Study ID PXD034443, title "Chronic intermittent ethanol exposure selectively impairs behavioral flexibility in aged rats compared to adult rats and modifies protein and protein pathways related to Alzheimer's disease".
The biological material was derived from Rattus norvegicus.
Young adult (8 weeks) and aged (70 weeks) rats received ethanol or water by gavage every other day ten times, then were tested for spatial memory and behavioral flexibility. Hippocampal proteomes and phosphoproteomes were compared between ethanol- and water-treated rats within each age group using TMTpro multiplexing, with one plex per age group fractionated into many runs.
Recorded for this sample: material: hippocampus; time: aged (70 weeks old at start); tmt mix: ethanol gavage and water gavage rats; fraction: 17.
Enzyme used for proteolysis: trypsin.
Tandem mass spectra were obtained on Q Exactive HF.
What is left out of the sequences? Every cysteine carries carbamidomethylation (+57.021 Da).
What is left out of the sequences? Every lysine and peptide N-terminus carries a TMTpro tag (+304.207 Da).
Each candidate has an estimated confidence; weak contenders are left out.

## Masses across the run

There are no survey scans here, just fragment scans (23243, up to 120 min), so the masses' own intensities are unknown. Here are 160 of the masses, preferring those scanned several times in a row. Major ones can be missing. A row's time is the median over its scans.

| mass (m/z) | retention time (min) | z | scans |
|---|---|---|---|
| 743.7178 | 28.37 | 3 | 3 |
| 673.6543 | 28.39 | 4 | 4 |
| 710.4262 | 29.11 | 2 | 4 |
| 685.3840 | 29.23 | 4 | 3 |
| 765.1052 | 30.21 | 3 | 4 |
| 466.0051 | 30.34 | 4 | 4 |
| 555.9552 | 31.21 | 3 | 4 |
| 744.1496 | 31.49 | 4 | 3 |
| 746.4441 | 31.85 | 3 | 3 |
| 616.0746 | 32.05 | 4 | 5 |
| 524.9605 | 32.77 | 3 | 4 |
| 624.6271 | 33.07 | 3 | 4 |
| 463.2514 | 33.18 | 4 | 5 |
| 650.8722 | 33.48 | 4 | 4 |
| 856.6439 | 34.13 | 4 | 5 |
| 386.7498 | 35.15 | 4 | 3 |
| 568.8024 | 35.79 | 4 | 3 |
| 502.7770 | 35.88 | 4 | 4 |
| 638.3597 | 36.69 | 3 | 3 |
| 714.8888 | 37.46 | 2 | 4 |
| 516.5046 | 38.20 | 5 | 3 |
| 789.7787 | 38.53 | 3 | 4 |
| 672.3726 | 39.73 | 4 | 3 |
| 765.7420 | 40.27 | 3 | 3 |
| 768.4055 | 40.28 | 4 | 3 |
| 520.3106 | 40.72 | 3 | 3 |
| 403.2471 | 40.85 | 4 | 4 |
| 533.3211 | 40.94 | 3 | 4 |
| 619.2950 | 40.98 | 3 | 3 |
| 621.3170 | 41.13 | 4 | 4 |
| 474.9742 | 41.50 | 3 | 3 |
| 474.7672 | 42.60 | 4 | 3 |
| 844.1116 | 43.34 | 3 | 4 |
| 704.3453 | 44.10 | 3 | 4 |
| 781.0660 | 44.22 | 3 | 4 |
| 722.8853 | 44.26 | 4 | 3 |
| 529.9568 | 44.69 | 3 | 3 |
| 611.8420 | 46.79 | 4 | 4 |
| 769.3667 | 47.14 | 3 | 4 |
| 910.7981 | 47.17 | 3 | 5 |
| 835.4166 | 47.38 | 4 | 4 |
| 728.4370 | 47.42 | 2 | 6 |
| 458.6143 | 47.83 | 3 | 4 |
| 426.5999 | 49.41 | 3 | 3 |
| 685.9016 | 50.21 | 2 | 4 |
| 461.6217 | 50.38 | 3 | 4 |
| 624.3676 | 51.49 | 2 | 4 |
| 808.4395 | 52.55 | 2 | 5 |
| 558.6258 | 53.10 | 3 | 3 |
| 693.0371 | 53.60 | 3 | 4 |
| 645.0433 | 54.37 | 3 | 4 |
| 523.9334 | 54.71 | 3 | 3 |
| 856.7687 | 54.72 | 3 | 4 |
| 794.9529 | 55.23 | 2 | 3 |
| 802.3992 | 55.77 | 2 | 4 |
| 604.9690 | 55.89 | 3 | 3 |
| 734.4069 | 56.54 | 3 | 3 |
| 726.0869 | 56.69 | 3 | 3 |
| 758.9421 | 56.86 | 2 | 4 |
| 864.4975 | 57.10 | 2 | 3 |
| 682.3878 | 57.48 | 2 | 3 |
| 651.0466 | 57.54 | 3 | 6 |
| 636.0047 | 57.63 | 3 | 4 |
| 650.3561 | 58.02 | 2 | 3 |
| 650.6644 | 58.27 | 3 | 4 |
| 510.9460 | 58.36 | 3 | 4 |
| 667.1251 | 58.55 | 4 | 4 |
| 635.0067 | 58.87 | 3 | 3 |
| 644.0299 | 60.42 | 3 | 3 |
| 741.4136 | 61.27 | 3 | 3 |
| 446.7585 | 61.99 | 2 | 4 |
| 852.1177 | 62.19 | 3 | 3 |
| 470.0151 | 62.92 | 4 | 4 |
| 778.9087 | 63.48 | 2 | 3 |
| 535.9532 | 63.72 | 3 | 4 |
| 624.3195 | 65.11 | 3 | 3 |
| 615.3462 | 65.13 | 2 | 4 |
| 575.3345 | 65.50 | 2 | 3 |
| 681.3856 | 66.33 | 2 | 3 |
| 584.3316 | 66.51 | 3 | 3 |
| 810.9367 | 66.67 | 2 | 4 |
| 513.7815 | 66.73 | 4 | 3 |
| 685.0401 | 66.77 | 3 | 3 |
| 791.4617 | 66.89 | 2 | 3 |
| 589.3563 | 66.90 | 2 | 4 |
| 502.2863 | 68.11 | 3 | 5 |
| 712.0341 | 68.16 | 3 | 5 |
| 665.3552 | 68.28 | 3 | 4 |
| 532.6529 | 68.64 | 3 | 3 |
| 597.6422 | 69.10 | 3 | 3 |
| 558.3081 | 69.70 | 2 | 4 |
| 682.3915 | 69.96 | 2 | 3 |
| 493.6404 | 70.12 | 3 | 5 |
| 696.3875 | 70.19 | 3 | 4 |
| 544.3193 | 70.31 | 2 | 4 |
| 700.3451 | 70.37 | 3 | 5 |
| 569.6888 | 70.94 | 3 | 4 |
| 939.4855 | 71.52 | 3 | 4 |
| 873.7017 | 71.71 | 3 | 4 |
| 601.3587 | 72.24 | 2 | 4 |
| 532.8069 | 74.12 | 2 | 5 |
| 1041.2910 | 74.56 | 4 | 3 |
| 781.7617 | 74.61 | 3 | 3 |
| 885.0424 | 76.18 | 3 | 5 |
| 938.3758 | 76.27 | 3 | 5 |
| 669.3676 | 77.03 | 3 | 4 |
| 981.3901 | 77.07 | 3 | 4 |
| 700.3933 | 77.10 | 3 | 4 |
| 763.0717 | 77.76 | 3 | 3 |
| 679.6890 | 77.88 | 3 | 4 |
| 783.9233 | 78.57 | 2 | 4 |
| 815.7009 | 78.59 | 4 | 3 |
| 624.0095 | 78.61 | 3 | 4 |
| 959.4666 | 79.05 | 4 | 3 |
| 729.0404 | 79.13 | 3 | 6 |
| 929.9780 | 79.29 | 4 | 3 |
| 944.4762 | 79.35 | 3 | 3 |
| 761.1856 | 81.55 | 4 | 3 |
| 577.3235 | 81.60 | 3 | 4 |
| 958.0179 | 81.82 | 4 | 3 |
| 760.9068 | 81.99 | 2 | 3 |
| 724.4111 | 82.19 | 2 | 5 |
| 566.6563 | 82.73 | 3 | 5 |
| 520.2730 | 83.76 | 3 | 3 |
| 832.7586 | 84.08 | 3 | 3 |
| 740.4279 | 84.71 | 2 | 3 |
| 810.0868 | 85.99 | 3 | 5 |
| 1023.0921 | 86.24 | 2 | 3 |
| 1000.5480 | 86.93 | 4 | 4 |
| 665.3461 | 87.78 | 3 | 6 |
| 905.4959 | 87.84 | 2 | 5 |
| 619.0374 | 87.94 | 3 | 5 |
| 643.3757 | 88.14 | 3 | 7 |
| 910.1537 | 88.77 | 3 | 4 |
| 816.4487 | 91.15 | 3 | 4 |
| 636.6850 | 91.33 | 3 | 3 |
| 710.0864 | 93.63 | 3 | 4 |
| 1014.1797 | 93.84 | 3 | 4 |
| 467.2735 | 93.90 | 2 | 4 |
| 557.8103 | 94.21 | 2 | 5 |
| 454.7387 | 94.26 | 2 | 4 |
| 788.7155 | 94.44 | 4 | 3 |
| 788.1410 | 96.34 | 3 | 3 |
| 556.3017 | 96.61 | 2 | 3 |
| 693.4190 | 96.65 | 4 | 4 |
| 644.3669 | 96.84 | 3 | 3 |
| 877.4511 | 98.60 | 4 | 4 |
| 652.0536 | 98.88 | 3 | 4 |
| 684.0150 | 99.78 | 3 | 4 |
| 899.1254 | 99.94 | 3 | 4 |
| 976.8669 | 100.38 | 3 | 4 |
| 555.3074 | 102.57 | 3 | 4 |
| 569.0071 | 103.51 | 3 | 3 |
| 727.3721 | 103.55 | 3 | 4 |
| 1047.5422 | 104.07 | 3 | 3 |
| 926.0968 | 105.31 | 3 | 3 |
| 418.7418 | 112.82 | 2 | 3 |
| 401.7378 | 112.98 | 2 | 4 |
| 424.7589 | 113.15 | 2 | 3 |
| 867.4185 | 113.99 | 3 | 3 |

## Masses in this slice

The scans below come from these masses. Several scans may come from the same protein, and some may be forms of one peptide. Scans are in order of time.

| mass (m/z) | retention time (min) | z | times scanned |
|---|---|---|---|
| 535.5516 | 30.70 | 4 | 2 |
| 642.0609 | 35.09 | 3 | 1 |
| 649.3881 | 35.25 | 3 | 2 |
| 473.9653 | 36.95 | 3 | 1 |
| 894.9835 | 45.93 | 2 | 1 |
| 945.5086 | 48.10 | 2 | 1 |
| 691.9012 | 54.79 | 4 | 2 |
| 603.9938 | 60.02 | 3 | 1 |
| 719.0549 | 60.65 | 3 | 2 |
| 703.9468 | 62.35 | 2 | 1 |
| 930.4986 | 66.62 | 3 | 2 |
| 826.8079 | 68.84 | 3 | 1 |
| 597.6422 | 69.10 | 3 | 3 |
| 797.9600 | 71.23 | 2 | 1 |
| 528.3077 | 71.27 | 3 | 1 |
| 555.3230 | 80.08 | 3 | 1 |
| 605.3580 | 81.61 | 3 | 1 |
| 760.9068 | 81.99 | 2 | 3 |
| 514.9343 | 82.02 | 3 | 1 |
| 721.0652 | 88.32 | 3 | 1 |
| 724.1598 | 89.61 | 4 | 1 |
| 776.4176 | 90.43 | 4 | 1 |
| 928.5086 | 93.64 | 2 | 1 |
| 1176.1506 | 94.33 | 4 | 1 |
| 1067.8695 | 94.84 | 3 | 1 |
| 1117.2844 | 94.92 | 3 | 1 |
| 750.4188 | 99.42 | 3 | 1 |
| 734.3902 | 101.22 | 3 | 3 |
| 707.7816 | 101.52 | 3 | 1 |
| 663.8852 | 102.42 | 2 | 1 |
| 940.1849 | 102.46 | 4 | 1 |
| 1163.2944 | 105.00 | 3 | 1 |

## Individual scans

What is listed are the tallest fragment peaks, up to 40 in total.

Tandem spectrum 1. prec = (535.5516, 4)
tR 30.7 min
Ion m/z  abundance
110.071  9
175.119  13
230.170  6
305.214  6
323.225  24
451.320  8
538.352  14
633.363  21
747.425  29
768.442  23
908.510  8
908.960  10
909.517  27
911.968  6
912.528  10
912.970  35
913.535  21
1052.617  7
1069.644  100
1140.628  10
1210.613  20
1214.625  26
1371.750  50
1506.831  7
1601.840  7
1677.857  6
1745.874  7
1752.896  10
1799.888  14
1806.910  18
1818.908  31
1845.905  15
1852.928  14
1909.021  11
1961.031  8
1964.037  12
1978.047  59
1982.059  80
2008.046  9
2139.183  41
Possible peptides: no peptide assigned

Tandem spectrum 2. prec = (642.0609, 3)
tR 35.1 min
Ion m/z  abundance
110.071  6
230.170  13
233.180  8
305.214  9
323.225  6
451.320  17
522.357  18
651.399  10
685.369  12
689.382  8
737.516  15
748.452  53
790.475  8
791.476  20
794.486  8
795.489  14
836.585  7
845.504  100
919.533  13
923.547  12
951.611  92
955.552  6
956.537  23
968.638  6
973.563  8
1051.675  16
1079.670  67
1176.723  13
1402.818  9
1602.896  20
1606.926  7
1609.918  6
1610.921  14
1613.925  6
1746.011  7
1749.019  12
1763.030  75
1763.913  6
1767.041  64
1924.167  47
Possible peptides:
  KVDQPPEAK: secure
From: Heat shock protein 105 kDa (Hsph1, Q66HA8)
Matched peaks: 305.214 -> cleaved tag; 451.320 -> y1+; 522.357 -> y2+; 651.399 -> y3+; 737.516 -> b1+; 748.452 -> y4+; 836.585 -> b2+; 845.504 -> y5+; 951.611 -> b3+; 955.552 -> y6-H2O+; 956.537 -> y6-NH3+; 973.563 -> y6+; 1051.675 -> a4+; 1079.670 -> b4+; 1176.723 -> b5+; 1402.818 -> b7+; 1924.167 -> p+

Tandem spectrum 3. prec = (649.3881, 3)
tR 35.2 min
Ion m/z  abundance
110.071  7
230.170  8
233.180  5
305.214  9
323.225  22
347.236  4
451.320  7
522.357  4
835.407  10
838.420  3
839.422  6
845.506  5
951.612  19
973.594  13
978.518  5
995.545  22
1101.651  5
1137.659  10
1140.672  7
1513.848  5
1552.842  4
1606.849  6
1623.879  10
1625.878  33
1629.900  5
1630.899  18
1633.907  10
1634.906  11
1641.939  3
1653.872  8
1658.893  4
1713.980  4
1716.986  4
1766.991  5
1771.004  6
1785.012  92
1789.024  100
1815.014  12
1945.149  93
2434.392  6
Possible peptides: unidentified

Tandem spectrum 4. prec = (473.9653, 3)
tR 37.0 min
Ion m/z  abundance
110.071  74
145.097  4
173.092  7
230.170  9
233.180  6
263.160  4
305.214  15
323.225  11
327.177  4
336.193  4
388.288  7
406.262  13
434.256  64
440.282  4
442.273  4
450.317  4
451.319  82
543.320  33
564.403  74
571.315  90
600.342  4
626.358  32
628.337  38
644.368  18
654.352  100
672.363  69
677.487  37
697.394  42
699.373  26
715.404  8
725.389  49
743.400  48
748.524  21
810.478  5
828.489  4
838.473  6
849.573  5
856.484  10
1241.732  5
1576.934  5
Possible peptides:
  EHTALLK: secure
From: Large ribosomal subunit protein eL33 (Rpl35a, P04646)
Matched peaks: 110.071 -> imm H; 145.097 -> TA-CO internal; 173.092 -> TA internal; 305.214 -> cleaved tag; 406.262 -> a1+; 434.256 -> b1+; 451.319 -> y1+; 543.320 -> a2+; 564.403 -> y2+; 571.315 -> b2+; 644.368 -> a3+; 654.352 -> b3-H2O+; 672.363 -> b3+; 677.487 -> y3+; 715.404 -> a4+; 725.389 -> b4-H2O+; 743.400 -> b4+; 748.524 -> y4+; 828.489 -> a5+; 838.473 -> b5-H2O+; 849.573 -> y5+; 856.484 -> b5+

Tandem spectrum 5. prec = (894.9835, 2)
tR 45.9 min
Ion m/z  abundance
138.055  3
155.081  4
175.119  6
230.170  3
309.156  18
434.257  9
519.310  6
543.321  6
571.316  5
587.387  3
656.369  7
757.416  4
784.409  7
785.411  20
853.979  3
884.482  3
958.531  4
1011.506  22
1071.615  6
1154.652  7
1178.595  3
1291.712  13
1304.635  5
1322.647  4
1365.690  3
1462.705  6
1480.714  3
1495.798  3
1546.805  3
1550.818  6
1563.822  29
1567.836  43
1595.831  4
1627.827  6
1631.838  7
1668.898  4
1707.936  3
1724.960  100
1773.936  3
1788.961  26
Possible peptides:
  EHM(ox)IQNEVSILR: probable
From: Serine/threonine-protein kinase DCLK1 (Dclk1, O08875)
Matched peaks: 175.119 -> y1+; 434.257 -> b1+; 543.321 -> a2+; 571.316 -> b2+; 587.387 -> y5+; 958.531 -> y8+; 1071.615 -> y9+; 1154.652 -> y10-CH4SO+; 1291.712 -> y11-CH4SO+; 1788.961 -> p+

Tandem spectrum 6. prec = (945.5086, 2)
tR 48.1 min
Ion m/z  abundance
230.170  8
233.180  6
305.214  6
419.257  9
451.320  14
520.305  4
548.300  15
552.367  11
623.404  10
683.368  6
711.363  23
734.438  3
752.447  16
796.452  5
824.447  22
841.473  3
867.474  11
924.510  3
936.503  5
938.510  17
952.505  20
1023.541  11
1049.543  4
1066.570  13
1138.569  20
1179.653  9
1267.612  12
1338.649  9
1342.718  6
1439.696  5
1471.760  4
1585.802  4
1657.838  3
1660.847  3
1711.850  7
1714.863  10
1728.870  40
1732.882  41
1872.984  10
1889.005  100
Possible peptides:
  NEYLQADEATK: secure
From: E3 ubiquitin-protein ligase RNF14 (Rnf14, A6J3G1)
Matched peaks: 305.214 -> cleaved tag; 419.257 -> b1+; 451.320 -> y1+; 520.305 -> a2+; 548.300 -> b2+; 552.367 -> y2+; 623.404 -> y3+; 683.368 -> a3+; 711.363 -> b3+; 734.438 -> y4-H2O+; 752.447 -> y4+; 796.452 -> a4+; 824.447 -> b4+; 867.474 -> y5+; 924.510 -> a5+; 936.503 -> p-H2O++; 938.510 -> y6+; 952.505 -> b5+; 1023.541 -> b6+; 1049.543 -> y7-NH3+; 1066.570 -> y7+; 1138.569 -> b7+; 1179.653 -> y8+; 1267.612 -> b8+; 1338.649 -> b9+; 1342.718 -> y9+; 1439.696 -> b10+; 1471.760 -> y10+

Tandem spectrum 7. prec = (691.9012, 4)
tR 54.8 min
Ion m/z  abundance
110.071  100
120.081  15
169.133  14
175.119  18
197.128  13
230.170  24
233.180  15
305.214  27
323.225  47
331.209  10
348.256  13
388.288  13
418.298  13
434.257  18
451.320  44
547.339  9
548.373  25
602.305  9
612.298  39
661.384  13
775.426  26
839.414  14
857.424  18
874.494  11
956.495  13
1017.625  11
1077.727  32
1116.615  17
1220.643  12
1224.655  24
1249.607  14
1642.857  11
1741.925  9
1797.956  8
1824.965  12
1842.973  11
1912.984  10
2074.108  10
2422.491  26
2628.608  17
Possible peptides:
  ELNNVCEPVVTQPKPK: secure
From: Heat shock protein 105 kDa (Hsph1, Q66HA8)
Matched peaks: 305.214 -> cleaved tag; 434.257 -> b1+; 451.320 -> y1+; 547.339 -> b2+; 548.373 -> y2+; 661.384 -> b3+; 775.426 -> b4+; 874.494 -> b5+; 1077.727 -> y4+

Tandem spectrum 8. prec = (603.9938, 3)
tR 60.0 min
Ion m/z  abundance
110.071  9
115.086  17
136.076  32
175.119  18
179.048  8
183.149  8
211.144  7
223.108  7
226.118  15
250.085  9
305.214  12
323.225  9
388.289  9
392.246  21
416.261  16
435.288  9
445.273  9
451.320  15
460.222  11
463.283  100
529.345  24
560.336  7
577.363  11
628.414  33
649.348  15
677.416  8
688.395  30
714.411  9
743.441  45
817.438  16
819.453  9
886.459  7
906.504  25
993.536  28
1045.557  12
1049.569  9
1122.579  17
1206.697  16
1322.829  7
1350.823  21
Possible peptides:
  SAPQESYDVILQR: secure
From: Membrane-associated guanylate kinase, WW and PDZ domain-containing protein 3 (Magi3, Q9JK71)
Matched peaks: 136.076 -> imm Y; 175.119 -> y1+; 226.118 -> PQ internal; 305.214 -> cleaved tag; 392.246 -> b1+; 416.261 -> y3+; 435.288 -> a2+; 445.273 -> b2-H2O+; 463.283 -> b2+; 529.345 -> y4+; 560.336 -> b3+; 628.414 -> y5+; 688.395 -> b4+; 743.441 -> y6+; 817.438 -> b5+; 886.459 -> b6-H2O+; 906.504 -> y7+; 993.536 -> y8+; 1122.579 -> y9+

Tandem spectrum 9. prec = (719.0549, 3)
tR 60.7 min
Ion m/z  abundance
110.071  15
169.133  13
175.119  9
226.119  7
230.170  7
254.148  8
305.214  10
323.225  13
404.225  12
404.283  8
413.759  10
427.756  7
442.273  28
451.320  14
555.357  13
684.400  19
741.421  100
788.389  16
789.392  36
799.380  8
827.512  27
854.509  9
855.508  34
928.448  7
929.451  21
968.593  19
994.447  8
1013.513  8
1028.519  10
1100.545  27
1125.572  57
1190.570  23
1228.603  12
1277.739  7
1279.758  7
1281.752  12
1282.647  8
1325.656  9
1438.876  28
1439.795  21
Possible peptides:
  HLEGLLPVGM(ox)PTADTQR: secure
From: Sodium-coupled neutral amino acid transporter 3 (Slc38a3, Q9JHZ9)
Matched peaks: 110.071 -> imm H; 175.119 -> y1+; 254.148 -> PVG internal; 305.214 -> cleaved tag; 404.225 -> y3+; 427.756 -> b5++; 442.273 -> b1+; 555.357 -> b2+; 684.400 -> b3+; 741.421 -> b4+; 788.389 -> y7+; 854.509 -> b5+; 928.448 -> y9-CH4SO+

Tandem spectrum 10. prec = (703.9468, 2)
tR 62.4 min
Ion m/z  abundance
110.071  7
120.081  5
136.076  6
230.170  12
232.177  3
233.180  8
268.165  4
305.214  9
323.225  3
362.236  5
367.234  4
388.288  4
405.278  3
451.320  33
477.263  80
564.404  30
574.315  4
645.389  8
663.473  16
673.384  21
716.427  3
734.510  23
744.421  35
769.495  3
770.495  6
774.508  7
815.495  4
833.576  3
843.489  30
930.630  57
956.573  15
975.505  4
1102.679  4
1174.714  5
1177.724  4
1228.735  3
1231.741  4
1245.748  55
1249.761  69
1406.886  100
Possible peptides:
  GDPVAVLK: secure
From: Ribosome-binding protein 1 (Rrbp1, F1M853)
Matched peaks: 268.165 -> PVA internal; 305.214 -> cleaved tag; 362.236 -> b1+; 367.234 -> PVAV internal; 451.320 -> y1+; 477.263 -> b2+; 564.404 -> y2+; 574.315 -> b3+; 645.389 -> a4+; 663.473 -> y3+; 673.384 -> b4+; 716.427 -> a5+; 734.510 -> y4+; 744.421 -> b5+; 815.495 -> a6+; 833.576 -> y5+; 843.489 -> b6+; 930.630 -> y6+; 956.573 -> b7+; 1406.886 -> p+

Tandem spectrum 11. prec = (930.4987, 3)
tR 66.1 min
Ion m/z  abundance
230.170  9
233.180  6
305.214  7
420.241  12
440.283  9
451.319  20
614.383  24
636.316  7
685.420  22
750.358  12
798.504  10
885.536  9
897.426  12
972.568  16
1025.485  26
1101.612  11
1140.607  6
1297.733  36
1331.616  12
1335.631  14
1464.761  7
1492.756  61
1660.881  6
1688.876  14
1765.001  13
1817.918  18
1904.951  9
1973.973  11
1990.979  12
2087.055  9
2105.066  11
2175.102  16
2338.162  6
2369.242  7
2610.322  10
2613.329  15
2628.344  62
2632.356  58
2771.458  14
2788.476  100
Possible peptides: unassigned

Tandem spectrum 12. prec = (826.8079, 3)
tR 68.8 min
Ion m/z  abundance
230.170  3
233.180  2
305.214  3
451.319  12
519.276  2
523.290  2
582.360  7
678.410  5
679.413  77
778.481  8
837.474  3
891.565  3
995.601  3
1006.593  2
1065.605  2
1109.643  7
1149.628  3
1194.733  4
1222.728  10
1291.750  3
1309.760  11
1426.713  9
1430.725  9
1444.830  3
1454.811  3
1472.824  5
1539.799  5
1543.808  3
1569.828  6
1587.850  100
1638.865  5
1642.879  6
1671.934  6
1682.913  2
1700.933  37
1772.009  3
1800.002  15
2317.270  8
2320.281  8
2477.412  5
Possible peptides:
  EKENLSYDLVPMK: secure
From: Heat shock protein 105 kDa (Hsph1, Q66HA8)
Matched peaks: 305.214 -> cleaved tag; 451.319 -> y1+; 582.360 -> y2+; 679.413 -> y3+; 778.481 -> y4+; 891.565 -> y5+; 995.601 -> b3+; 1006.593 -> y6+; 1109.643 -> b4+; 1194.733 -> a5+; 1222.728 -> b5+; 1291.750 -> b6-H2O+; 1309.760 -> b6+; 1444.830 -> a7+; 1454.811 -> b7-H2O+; 1472.824 -> b7+; 1569.828 -> b8-H2O+; 1587.850 -> b8+; 1682.913 -> b9-H2O+; 1700.933 -> b9+; 1772.009 -> a10+; 1800.002 -> b10+

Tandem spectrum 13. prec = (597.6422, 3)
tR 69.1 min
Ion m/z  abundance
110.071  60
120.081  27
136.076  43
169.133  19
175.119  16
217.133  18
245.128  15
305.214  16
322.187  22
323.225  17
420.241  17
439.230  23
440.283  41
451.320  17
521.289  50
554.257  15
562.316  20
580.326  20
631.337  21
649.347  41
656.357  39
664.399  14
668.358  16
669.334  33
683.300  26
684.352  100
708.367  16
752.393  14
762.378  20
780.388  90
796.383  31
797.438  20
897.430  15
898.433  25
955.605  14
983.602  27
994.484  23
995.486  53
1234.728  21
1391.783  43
Possible peptides:
  DTYIPTIEDTYR: secure
From: DIRAS family GTPase 1 (Diras1, D4A304)
Matched peaks: 136.076 -> imm Y; 175.119 -> y1+; 305.214 -> cleaved tag; 420.241 -> b1+; 439.230 -> y3+; 521.289 -> b2+; 554.257 -> y4+; 656.357 -> a3+; 683.300 -> y5+; 684.352 -> b3+; 796.383 -> y6+; 797.438 -> b4+; 897.430 -> y7+; 994.484 -> y8+

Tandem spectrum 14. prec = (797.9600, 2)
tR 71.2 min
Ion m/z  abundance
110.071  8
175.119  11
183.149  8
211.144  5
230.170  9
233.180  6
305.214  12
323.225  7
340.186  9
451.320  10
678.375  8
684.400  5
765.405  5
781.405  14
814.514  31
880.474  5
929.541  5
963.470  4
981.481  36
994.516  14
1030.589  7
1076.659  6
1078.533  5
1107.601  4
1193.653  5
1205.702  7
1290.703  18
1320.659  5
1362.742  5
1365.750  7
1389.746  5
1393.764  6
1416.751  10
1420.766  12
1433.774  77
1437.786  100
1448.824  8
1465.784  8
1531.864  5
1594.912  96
Possible peptides:
  PYTDVNIVTIR: secure
From: Isocitrate dehydrogenase [NAD] subunit alpha, mitochondrial (Idh3a, Q99NA5)
Matched peaks: 175.119 -> y1+; 305.214 -> cleaved tag; 781.405 -> b4+; 814.514 -> y7+; 880.474 -> b5+; 929.541 -> y8+; 994.516 -> b6+; 1030.589 -> y9+; 1107.601 -> b7+; 1193.653 -> y10+; 1594.912 -> p+

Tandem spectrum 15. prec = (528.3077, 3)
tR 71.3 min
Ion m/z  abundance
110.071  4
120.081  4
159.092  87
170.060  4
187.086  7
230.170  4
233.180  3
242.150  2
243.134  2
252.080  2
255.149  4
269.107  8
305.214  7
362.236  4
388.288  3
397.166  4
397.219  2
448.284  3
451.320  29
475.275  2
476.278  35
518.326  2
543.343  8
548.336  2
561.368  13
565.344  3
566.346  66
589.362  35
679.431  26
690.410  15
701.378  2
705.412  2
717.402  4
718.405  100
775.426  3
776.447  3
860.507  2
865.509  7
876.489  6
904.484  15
Possible peptides:
  GNLEWLDK: secure
From: Serine/threonine-protein kinase WNK4 (A4D0F6)
Matched peaks: 159.092 -> imm W; 243.134 -> LE internal; 305.214 -> cleaved tag; 362.236 -> b1+; 448.284 -> a2+; 451.320 -> y1+; 476.278 -> b2+; 548.336 -> y2-H2O+; 561.368 -> a3+; 566.346 -> y2+; 589.362 -> b3+; 679.431 -> y3+; 690.410 -> a4+; 701.378 -> b4-NH3+; 718.405 -> b4+; 865.509 -> y4+; 876.489 -> a5+; 904.484 -> b5+

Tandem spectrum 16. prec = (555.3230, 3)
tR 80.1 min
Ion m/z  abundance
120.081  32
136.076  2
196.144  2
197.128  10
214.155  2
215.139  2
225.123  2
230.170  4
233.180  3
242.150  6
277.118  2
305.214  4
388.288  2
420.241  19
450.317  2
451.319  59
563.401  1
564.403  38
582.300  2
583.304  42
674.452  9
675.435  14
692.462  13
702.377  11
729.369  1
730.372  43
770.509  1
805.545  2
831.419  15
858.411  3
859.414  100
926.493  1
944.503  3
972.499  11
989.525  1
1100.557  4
Possible peptides:
  DYFEIQIK: secure
From: E3 ubiquitin-protein ligase RNF14 (Rnf14, A6J3G1)
Matched peaks: 120.081 -> imm F; 136.076 -> imm Y; 214.155 -> IQ-CO internal; 242.150 -> IQ internal; 277.118 -> FE internal; 305.214 -> cleaved tag; 420.241 -> b1+; 451.319 -> y1+; 564.403 -> y2+; 583.304 -> b2+; 674.452 -> y3-H2O+; 675.435 -> y3-NH3+; 692.462 -> y3+; 702.377 -> a3+; 730.372 -> b3+; 805.545 -> y4+; 831.419 -> a4+; 859.414 -> b4+; 944.503 -> a5+; 972.499 -> b5+; 1100.557 -> b6+

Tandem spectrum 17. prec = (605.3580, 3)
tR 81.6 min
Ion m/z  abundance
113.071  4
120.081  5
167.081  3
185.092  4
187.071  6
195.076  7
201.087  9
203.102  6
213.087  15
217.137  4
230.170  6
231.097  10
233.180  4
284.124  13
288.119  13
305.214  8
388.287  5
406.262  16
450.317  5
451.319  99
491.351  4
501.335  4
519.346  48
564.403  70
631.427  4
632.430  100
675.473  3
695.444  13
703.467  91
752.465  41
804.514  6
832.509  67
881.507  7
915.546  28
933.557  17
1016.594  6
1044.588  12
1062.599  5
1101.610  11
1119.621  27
Possible peptides:
  TILAETEGMLK: secure
From: Ribosome-binding protein 1 (Rrbp1, F1M853)
Matched peaks: 187.071 -> EG internal; 201.087 -> AE internal; 203.102 -> ET-CO internal; 213.087 -> ET-H2O internal; 231.097 -> ET internal; 288.119 -> TEG internal; 305.214 -> cleaved tag; 406.262 -> b1+; 451.319 -> y1+; 491.351 -> a2+; 501.335 -> b2-H2O+; 519.346 -> b2+; 564.403 -> y2+; 632.430 -> b3+; 675.473 -> a4+; 695.444 -> y3+; 703.467 -> b4+; 752.465 -> y4+; 804.514 -> a5+; 832.509 -> b5+; 881.507 -> y5+; 915.546 -> b6-H2O+; 933.557 -> b6+; 1044.588 -> b7-H2O+; 1062.599 -> b7+; 1101.610 -> b8-H2O+; 1119.621 -> b8+

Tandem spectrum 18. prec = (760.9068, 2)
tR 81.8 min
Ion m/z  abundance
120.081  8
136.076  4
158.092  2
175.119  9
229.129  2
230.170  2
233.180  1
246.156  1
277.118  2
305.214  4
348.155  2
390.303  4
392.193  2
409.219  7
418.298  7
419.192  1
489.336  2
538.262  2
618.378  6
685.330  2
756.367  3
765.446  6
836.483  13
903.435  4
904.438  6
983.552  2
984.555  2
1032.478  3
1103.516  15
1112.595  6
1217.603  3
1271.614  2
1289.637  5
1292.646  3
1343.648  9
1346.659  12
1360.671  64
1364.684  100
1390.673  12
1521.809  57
Possible peptides:
  IAEFAFEYAR: secure
From: Isocitrate dehydrogenase [NAD] subunit alpha, mitochondrial (Idh3a, Q99NA5)
Matched peaks: 120.081 -> imm F; 136.076 -> imm Y; 158.092 -> y1-NH3+; 175.119 -> y1+; 229.129 -> y2-NH3+; 246.156 -> y2+; 305.214 -> cleaved tag; 348.155 -> AEF internal; 390.303 -> a1+; 392.193 -> y3-NH3+; 409.219 -> y3+; 418.298 -> b1+; 419.192 -> AEFA internal; 489.336 -> b2+; 538.262 -> y4+; 618.378 -> b3+; 685.330 -> y5+; 756.367 -> y6+; 765.446 -> b4+; 836.483 -> b5+; 903.435 -> y7+; 983.552 -> b6+; 984.555 -> b6+ 13C; 1032.478 -> y8+; 1103.516 -> y9+; 1112.595 -> b7+

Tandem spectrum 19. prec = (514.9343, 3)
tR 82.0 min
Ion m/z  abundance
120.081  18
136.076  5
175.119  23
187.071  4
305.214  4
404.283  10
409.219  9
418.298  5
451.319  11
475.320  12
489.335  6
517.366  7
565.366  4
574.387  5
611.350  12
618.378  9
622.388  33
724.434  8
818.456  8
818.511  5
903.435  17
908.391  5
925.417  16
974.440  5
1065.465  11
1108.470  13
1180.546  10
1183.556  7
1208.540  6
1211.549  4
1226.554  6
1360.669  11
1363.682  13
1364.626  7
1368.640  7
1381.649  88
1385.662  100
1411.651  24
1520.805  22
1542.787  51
Relative to scan 18, this peptide measures about 21.98 Da heavier. Shared peaks include that scan's b1+, b2+, b3+, y1+ and y3+. Moved by the same mass: that scan's y7+ to 925.417.
Possible peptides:
  IAEFAFEYAR + a sodium ion in place of a proton (+21.982 Da) (site open): probable
From: Isocitrate dehydrogenase [NAD] subunit alpha, mitochondrial (Idh3a, Q99NA5)
Matched peaks: 120.081 -> imm F; 136.076 -> imm Y; 175.119 -> y1+; 305.214 -> cleaved tag; 409.219 -> y3+; 418.298 -> b1+; 489.335 -> b2+; 618.378 -> b3+; 908.391 -> y7-NH3+; 925.417 -> y7+; 1108.470 -> y9-NH3+; 1542.787 -> p+

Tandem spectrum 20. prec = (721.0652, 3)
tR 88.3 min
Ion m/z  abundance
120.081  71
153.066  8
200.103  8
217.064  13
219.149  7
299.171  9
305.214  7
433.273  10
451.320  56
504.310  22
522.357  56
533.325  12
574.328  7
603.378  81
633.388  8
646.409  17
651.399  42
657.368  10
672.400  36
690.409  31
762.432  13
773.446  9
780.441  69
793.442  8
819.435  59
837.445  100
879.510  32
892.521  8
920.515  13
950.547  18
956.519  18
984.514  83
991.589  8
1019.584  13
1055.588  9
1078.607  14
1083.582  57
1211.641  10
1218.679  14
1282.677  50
Possible peptides:
  QAVSM(ox)FVQAVEEAK: secure
From: Alpha-aminoadipic semialdehyde dehydrogenase (Aldh7a1, Q64057)
Matched peaks: 120.081 -> imm F; 200.103 -> QA internal; 299.171 -> VQA internal; 305.214 -> cleaved tag; 433.273 -> b1+; 451.320 -> y1+; 504.310 -> b2+; 522.357 -> y2+; 603.378 -> b3+; 633.388 -> y3-H2O+; 651.399 -> y3+; 672.400 -> b4-H2O+; 690.409 -> b4+; 762.432 -> y4-H2O+; 773.446 -> b5-CH4SO+; 780.441 -> y4+; 819.435 -> b5-H2O+; 837.445 -> b5+; 879.510 -> y5+; 920.515 -> b6-CH4SO+; 950.547 -> y6+; 956.519 -> a6+; 984.514 -> b6+; 1019.584 -> b7-CH4SO+; 1055.588 -> a7+; 1078.607 -> y7+; 1083.582 -> b7+; 1211.641 -> b8+; 1218.679 -> b9-CH4SO+; 1282.677 -> b9+

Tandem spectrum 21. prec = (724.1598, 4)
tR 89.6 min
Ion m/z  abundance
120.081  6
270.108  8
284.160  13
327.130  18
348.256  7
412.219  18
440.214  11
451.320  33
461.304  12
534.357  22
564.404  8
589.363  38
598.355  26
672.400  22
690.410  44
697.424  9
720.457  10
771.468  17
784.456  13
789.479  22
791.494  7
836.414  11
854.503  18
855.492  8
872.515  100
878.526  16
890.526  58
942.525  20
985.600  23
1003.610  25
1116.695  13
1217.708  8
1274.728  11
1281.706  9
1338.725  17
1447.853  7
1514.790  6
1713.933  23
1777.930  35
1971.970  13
Possible peptides:
  GVQTVTLIPGDGIGPEISASVM(ox)K: secure
From: Isocitrate dehydrogenase [NAD] subunit alpha, mitochondrial (Idh3a, Q99NA5)
Matched peaks: 270.108 -> PGD internal; 327.130 -> PGDG internal; 440.214 -> PGDGI internal; 451.320 -> y1+; 461.304 -> b2+; 534.357 -> y2-CH4SO+; 589.363 -> b3+; 598.355 -> y2+; 672.400 -> b4-H2O+; 690.410 -> b4+; 697.424 -> y3+; 720.457 -> y4-CH4SO+; 771.468 -> b5-H2O+; 784.456 -> y4+; 789.479 -> b5+; 791.494 -> y5-CH4SO+; 855.492 -> y5+; 872.515 -> b6-H2O+; 878.526 -> y6-CH4SO+; 890.526 -> b6+; 942.525 -> y6+; 985.600 -> b7-H2O+; 1003.610 -> b7+; 1116.695 -> b8+; 1217.708 -> y9-CH4SO+; 1274.728 -> y10-CH4SO+; 1281.706 -> y9+; 1338.725 -> y10+; 1713.933 -> y15-CH4SO+; 1777.930 -> y15+

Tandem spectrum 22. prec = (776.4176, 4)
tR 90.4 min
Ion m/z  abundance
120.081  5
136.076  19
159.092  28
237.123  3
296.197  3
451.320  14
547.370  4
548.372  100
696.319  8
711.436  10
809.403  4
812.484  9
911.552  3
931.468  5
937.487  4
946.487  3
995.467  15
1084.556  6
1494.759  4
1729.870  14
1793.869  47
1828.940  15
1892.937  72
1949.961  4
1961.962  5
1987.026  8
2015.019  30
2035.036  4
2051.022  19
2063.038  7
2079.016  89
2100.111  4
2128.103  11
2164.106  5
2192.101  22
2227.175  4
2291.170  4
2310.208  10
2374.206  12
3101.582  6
Possible peptides:
  M(ox)EDIADFPVRPSDVWIVTYPK: secure
From: Sulfotransferase 4A1 (Sult4a1, P63047)
Matched peaks: 120.081 -> imm F; 136.076 -> imm Y; 159.092 -> imm W; 451.320 -> y1+; 548.372 -> y2+; 696.319 -> b3+; 711.436 -> y3+; 809.403 -> b4+; 812.484 -> y4+; 911.552 -> y5+; 931.468 -> b6-CH4SO+; 995.467 -> b6+; 1494.759 -> b10+; 1729.870 -> b13-CH4SO+; 1793.869 -> b13+; 1828.940 -> b14-CH4SO+; 1892.937 -> b14+; 2015.019 -> b15-CH4SO+; 2051.022 -> a15+; 2079.016 -> b15+; 2128.103 -> b16-CH4SO+; 2164.106 -> a16+; 2192.101 -> b16+; 2227.175 -> b17-CH4SO+; 2291.170 -> b17+; 2374.206 -> b18-H2O+

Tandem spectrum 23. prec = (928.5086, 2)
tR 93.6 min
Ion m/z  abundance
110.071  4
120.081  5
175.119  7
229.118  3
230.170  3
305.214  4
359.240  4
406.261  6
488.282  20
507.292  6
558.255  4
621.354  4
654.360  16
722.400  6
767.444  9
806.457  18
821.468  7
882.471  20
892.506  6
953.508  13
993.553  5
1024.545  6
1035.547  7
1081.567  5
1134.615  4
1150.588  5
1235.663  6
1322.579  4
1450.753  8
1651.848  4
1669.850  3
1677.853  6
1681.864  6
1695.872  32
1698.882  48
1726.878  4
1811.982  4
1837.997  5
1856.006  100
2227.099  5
Possible peptides:
  TSQTVATFLDELAR: secure
From: Thimet oligopeptidase (Thop1, P24155)
Matched peaks: 120.081 -> imm F; 175.119 -> y1+; 305.214 -> cleaved tag; 359.240 -> y3+; 406.261 -> b1+; 488.282 -> y4+; 621.354 -> b3+; 722.400 -> b4+; 821.468 -> b5+; 892.506 -> b6+; 993.553 -> b7+; 1035.547 -> y9+; 1134.615 -> y10+; 1235.663 -> y11+; 1450.753 -> y13+; 1856.006 -> p+

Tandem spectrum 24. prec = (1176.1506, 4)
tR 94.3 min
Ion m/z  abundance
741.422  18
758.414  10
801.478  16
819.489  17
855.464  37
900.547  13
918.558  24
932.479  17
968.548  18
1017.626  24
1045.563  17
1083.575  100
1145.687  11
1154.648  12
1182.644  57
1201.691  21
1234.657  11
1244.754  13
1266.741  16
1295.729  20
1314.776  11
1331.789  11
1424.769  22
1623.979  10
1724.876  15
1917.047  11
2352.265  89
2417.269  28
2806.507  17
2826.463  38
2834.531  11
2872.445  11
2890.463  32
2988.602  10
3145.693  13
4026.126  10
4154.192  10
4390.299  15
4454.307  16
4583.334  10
Possible peptides:
  LLSNSVVQVSPQPLEPVKQPAEDGDQAPFSLLEEK: probable
From: Coronin (Coro2a, A0A0G2QC56)
Matched peaks: 801.478 -> b5-H2O+; 819.489 -> b5+; 900.547 -> b6-H2O+; 918.558 -> b6+; 1017.626 -> b7+; 1145.687 -> b8+; 1244.754 -> b9+; 1331.789 -> b10+; 2806.507 -> y20+; 3145.693 -> y23+; 4154.192 -> y33-NH3+

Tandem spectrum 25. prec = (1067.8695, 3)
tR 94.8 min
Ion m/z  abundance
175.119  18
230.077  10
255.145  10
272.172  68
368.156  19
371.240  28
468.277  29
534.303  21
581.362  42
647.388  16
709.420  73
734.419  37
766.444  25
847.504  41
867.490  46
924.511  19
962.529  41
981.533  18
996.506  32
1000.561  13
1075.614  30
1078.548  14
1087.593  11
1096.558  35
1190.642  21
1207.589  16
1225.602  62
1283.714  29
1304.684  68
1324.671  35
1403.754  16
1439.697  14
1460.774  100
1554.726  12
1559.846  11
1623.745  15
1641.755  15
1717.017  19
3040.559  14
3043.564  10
Possible peptides:
  YIQGTGGDEVDDSVGVNDIDLSLYVPR with an M+1 precursor: secure
From: Zinc finger CCCH domain-containing protein 15 (Zc3h15, Q6U6G5)
Matched peaks: 175.119 -> y1+; 230.077 -> ND internal; 255.145 -> y2-NH3+; 272.172 -> y2+; 371.240 -> y3+; 468.277 -> b1+; 534.303 -> y4+; 581.362 -> b2+; 647.388 -> y5+; 709.420 -> b3+; 734.419 -> y6+; 766.444 -> b4+; 847.504 -> y7+; 867.490 -> b5+; 924.511 -> b6+; 962.529 -> y8+; 981.533 -> b7+; 1075.614 -> y9+; 1078.548 -> b8-H2O+; 1096.558 -> b8+; 1190.642 -> y10+; 1207.589 -> b9-H2O+; 1225.602 -> b9+; 1304.684 -> y11+; 1324.671 -> b10+; 1403.754 -> y12+; 1439.697 -> b11+; 1460.774 -> y13+; 1554.726 -> b12+; 1559.846 -> y14+; 1623.745 -> b13-H2O+; 1641.755 -> b13+

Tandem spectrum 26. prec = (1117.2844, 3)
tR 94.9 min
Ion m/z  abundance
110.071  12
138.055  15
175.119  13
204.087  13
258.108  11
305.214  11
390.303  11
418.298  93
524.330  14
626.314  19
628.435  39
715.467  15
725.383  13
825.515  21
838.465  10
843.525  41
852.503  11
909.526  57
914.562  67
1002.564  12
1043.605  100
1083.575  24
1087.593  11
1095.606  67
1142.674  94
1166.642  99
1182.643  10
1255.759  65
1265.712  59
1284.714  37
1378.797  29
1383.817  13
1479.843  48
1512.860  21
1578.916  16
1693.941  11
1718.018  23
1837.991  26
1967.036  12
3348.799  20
Possible peptides:
  IPLSQAEVIQEGSDVTLVAWGTQVHVIR: secure
From: 2-oxoisovalerate dehydrogenase subunit beta, mitochondrial (Bckdhb, P35738)
Matched peaks: 110.071 -> imm H; 175.119 -> y1+; 258.108 -> QE internal; 305.214 -> cleaved tag; 390.303 -> a1+; 418.298 -> b1+; 524.330 -> y4+; 626.314 -> PLSQAE internal; 628.435 -> b3+; 715.467 -> b4+; 825.515 -> b5-H2O+; 838.465 -> y15-H2O++; 843.525 -> b5+; 852.503 -> y7+; 909.526 -> y8+; 914.562 -> b6+; 1043.605 -> b7+; 1095.606 -> y9+; 1142.674 -> b8+; 1166.642 -> y10+; 1255.759 -> b9+; 1265.712 -> y11+; 1378.797 -> y12+; 1383.817 -> b10+; 1479.843 -> y13+; 1512.860 -> b11+; 1578.916 -> y14+; 1693.941 -> y15+; 1837.991 -> y17+; 1967.036 -> y18+

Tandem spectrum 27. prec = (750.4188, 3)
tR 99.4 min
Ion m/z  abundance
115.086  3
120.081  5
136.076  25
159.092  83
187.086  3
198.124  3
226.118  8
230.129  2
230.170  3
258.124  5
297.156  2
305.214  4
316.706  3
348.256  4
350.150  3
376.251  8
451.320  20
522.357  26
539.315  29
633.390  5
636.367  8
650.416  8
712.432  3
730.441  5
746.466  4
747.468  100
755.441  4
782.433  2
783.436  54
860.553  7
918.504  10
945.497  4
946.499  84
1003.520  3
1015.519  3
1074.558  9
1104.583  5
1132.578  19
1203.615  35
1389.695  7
Possible peptides:
  AYPFYWAWLPQAK: secure
From: Phosphatidylinositol 4-kinase type 2-alpha (Pi4k2a, Q99M64)
Matched peaks: 120.081 -> imm F; 136.076 -> imm Y; 159.092 -> imm W; 198.124 -> PQ-CO internal; 226.118 -> PQ internal; 230.129 -> WA-CO internal; 258.124 -> WA internal; 297.156 -> PQA internal; 305.214 -> cleaved tag; 348.256 -> a1+; 350.150 -> YW internal; 376.251 -> b1+; 451.320 -> y1+; 522.357 -> y2+; 539.315 -> b2+; 633.390 -> y3-NH3+; 636.367 -> b3+; 650.416 -> y3+; 730.441 -> y4-NH3+; 747.468 -> y4+; 755.441 -> a4+; 783.436 -> b4+; 860.553 -> y5+; 918.504 -> a5+; 946.499 -> b5+; 1104.583 -> a6+; 1132.578 -> b6+; 1203.615 -> b7+; 1389.695 -> b8+

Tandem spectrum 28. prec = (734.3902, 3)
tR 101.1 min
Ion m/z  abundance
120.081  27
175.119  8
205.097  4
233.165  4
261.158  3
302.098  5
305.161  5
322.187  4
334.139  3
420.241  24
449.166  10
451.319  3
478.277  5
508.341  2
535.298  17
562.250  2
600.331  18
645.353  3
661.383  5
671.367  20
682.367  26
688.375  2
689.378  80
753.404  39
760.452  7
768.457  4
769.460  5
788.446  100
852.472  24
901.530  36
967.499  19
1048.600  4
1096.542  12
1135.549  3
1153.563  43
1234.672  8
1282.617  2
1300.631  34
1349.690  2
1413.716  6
Possible peptides:
  DPTAVIFGEDVAFGGVFR: secure
From: 2-oxoisovalerate dehydrogenase subunit beta, mitochondrial (Bckdhb, P35738)
Matched peaks: 120.081 -> imm F; 175.119 -> y1+; 205.097 -> FG internal; 233.165 -> IF-CO internal; 261.158 -> IF internal; 302.098 -> GED internal; 305.161 -> y2-NH3+; 322.187 -> y2+; 334.139 -> FGE internal; 420.241 -> b1+; 449.166 -> FGED internal; 478.277 -> y4+; 535.298 -> y5+; 600.331 -> b3-H2O+; 661.383 -> a4+; 671.367 -> b4-H2O+; 682.367 -> y6+; 689.378 -> b4+; 753.404 -> y7+; 760.452 -> a5+; 788.446 -> b5+; 852.472 -> y8+; 901.530 -> b6+; 967.499 -> y9+; 1048.600 -> b7+; 1096.542 -> y10+; 1135.549 -> y11-H2O+; 1153.563 -> y11+; 1234.672 -> b9+; 1282.617 -> y12-H2O+; 1300.631 -> y12+; 1349.690 -> b10+; 1413.716 -> y13+

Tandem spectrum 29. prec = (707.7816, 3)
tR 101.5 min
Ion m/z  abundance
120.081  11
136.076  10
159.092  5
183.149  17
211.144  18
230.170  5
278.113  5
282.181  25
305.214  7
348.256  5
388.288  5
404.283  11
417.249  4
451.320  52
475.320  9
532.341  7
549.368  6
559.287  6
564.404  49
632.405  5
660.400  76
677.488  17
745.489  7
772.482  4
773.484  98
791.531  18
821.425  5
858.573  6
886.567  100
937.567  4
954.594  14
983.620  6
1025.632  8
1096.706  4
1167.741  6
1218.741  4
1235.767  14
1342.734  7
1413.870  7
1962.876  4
Possible peptides:
  VAGQLLPLAYNLLK: secure
From: Histone PARylation factor 1 (Hpf1, A0A8I6AFC5)
Matched peaks: 136.076 -> imm Y; 183.149 -> LP-CO internal; 211.144 -> LP internal; 278.113 -> YN internal; 282.181 -> PLA internal; 305.214 -> cleaved tag; 404.283 -> b1+; 451.320 -> y1+; 475.320 -> b2+; 532.341 -> b3+; 559.287 -> PLAYN internal; 564.404 -> y2+; 632.405 -> a4+; 660.400 -> b4+; 677.488 -> y3+; 745.489 -> a5+; 773.484 -> b5+; 791.531 -> y4+; 858.573 -> a6+; 886.567 -> b6+; 937.567 -> y5-NH3+; 954.594 -> y5+; 983.620 -> b7+; 1025.632 -> y6+; 1096.706 -> b8+; 1167.741 -> b9+; 1218.741 -> y8-NH3+; 1235.767 -> y8+

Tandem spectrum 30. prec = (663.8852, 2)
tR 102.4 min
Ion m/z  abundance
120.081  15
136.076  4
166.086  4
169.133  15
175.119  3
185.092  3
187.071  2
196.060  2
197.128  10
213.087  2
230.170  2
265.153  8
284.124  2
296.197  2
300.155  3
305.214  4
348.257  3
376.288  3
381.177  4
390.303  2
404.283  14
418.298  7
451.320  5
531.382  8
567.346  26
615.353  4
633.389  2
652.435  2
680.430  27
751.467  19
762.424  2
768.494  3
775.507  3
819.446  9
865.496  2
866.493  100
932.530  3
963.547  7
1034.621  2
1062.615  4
Possible peptides:
  VYLADPVVF: secure
From: Adhesion G protein-coupled receptor L3 (Adgrl3, Q9Z173)
Matched peaks: 120.081 -> imm F; 136.076 -> imm Y; 166.086 -> y1+; 169.133 -> PV-CO internal; 185.092 -> DP-CO internal; 187.071 -> AD internal; 197.128 -> PV internal; 213.087 -> DP internal; 265.153 -> y2+; 284.124 -> ADP internal; 296.197 -> PVV internal; 300.155 -> LAD internal; 305.214 -> cleaved tag; 376.288 -> a1+; 404.283 -> b1+; 567.346 -> b2+; 652.435 -> a3+; 680.430 -> b3+; 751.467 -> b4+; 866.493 -> b5+; 963.547 -> b6+; 1034.621 -> a7+; 1062.615 -> b7+

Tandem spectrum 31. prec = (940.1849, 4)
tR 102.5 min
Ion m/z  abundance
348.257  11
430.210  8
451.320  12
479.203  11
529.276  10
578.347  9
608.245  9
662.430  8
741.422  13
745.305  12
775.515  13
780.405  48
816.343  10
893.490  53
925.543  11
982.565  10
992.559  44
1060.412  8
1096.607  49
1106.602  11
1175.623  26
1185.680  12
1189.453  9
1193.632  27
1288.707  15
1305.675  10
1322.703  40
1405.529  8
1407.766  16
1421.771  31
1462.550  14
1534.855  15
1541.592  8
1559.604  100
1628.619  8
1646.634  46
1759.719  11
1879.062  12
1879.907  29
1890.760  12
Possible peptides:
  SSVSDLVNSLTSEMLMLSPGSEEDEAHEGCSR: secure
From: Isoform 2 of Synaptotagmin-7 (Syt7, Q62747-2) (or a close relative)
Matched peaks: 479.203 -> y4+; 578.347 -> b3+; 608.245 -> y5+; 745.305 -> y6+; 780.405 -> b5+; 816.343 -> y7+; 893.490 -> b6+; 992.559 -> b7+; 1060.412 -> y9+; 1106.602 -> b8+; 1175.623 -> b9-H2O+; 1189.453 -> y10+; 1193.632 -> b9+; 1288.707 -> b10-H2O+; 1405.529 -> y12+; 1407.766 -> b11+; 1462.550 -> y13+; 1541.592 -> y14-H2O+; 1559.604 -> y14+; 1628.619 -> y15-H2O+; 1646.634 -> y15+; 1759.719 -> y16+; 1890.760 -> y17+

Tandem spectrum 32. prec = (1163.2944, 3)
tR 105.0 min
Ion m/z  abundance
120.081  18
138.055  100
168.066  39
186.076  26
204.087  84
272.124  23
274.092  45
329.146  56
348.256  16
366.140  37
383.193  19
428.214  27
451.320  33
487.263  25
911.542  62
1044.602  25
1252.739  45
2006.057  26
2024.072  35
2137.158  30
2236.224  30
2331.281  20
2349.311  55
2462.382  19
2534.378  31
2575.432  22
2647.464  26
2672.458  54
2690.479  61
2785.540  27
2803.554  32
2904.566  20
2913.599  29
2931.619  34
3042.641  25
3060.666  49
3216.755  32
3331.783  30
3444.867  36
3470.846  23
Possible peptides: no peptide assigned

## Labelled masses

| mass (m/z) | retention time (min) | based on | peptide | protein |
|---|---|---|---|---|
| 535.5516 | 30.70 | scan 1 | not assigned | - |
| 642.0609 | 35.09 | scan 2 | KVDQPPEAK | Hsph1 |
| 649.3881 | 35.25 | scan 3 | not assigned | - |
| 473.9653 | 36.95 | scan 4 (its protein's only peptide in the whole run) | EHTALLK | Rpl35a (rests on one peptide) |
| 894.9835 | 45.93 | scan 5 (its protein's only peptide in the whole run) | EHM(ox)IQNEVSILR | Dclk1 (rests on one peptide) |
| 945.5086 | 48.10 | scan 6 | NEYLQADEATK | Rnf14 |
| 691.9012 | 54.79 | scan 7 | ELNNVCEPVVTQPKPK | Hsph1 |
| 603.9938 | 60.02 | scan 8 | SAPQESYDVILQR | Magi3 |
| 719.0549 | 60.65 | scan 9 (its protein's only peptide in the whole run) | HLEGLLPVGM(ox)PTADTQR | Slc38a3 (rests on one peptide) |
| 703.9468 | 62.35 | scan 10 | GDPVAVLK | Rrbp1 |
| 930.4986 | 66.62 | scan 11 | not assigned | - |
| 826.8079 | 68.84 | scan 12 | EKENLSYDLVPMK | Hsph1 |
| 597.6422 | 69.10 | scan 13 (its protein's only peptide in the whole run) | DTYIPTIEDTYR | Diras1 (rests on one peptide) |
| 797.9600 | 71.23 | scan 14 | PYTDVNIVTIR | Idh3a |
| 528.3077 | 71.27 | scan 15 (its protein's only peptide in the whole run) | GNLEWLDK | Serine/threonine-protein kinase WNK4 (A4D0F6) (rests on one peptide) |
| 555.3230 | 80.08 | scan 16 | DYFEIQIK | Rnf14 |
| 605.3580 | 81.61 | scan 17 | TILAETEGMLK | Rrbp1 |
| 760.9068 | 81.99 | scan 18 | IAEFAFEYAR | Idh3a |
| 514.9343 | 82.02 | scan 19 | IAEFAFEYAR and a sodium ion in place of a proton (+21.982 Da), position not fixed by the fragments | Idh3a |
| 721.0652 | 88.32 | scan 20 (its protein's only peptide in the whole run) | QAVSM(ox)FVQAVEEAK | Aldh7a1 (rests on one peptide) |
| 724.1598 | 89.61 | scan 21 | GVQTVTLIPGDGIGPEISASVM(ox)K | Idh3a |
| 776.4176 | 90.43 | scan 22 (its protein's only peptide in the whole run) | M(ox)EDIADFPVRPSDVWIVTYPK | Sult4a1 (rests on one peptide) |
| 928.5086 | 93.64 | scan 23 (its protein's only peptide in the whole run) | TSQTVATFLDELAR | Thop1 (rests on one peptide) |
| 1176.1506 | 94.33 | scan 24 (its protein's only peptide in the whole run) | LLSNSVVQVSPQPLEPVKQPAEDGDQAPFSLLEEK | Coro2a (rests on one peptide) |
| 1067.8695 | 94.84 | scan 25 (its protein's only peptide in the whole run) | YIQGTGGDEVDDSVGVNDIDLSLYVPR with an M+1 precursor | Zc3h15 (rests on one peptide) |
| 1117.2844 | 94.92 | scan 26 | IPLSQAEVIQEGSDVTLVAWGTQVHVIR | Bckdhb |
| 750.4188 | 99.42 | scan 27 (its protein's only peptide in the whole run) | AYPFYWAWLPQAK | Pi4k2a (rests on one peptide) |
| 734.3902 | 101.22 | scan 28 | DPTAVIFGEDVAFGGVFR | Bckdhb |
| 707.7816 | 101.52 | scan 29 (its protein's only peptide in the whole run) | VAGQLLPLAYNLLK | Hpf1 (rests on one peptide) |
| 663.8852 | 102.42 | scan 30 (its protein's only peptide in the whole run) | VYLADPVVF | Adgrl3 (rests on one peptide) |
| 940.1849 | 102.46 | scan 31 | SSVSDLVNSLTSEMLMLSPGSEEDEAHEGCSR | Syt7 (or a close relative) |
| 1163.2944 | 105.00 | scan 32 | not assigned | - |

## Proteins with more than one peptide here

- Scans 2, 7 and 12: 3 peptides of Heat shock protein 105 kDa (Hsph1, Q66HA8). These scans cover residues 83-95, 578-586 and 792-807 of its 858 residues.
- Scans 6 and 16: 2 peptides of E3 ubiquitin-protein ligase RNF14 (Rnf14, A6J3G1). These scans cover residues 254-261 and 367-377 of its 479 residues.
- Scans 10 and 17: 2 peptides of Ribosome-binding protein 1 (Rrbp1, F1M853). These scans cover residues 742-749 and 1180-1190 of its 1453 residues.
- Scans 14, 18, 19 and 21: 3 peptides of Isocitrate dehydrogenase [NAD] subunit alpha, mitochondrial (Idh3a, Q99NA5). These scans cover residues 30-52, 136-146 and 179-188 of its 366 residues.
- Scans 26 and 28: 2 peptides of 2-oxoisovalerate dehydrogenase subunit beta, mitochondrial (Bckdhb, P35738). These scans cover residues 86-103 and 256-283 of its 390 residues.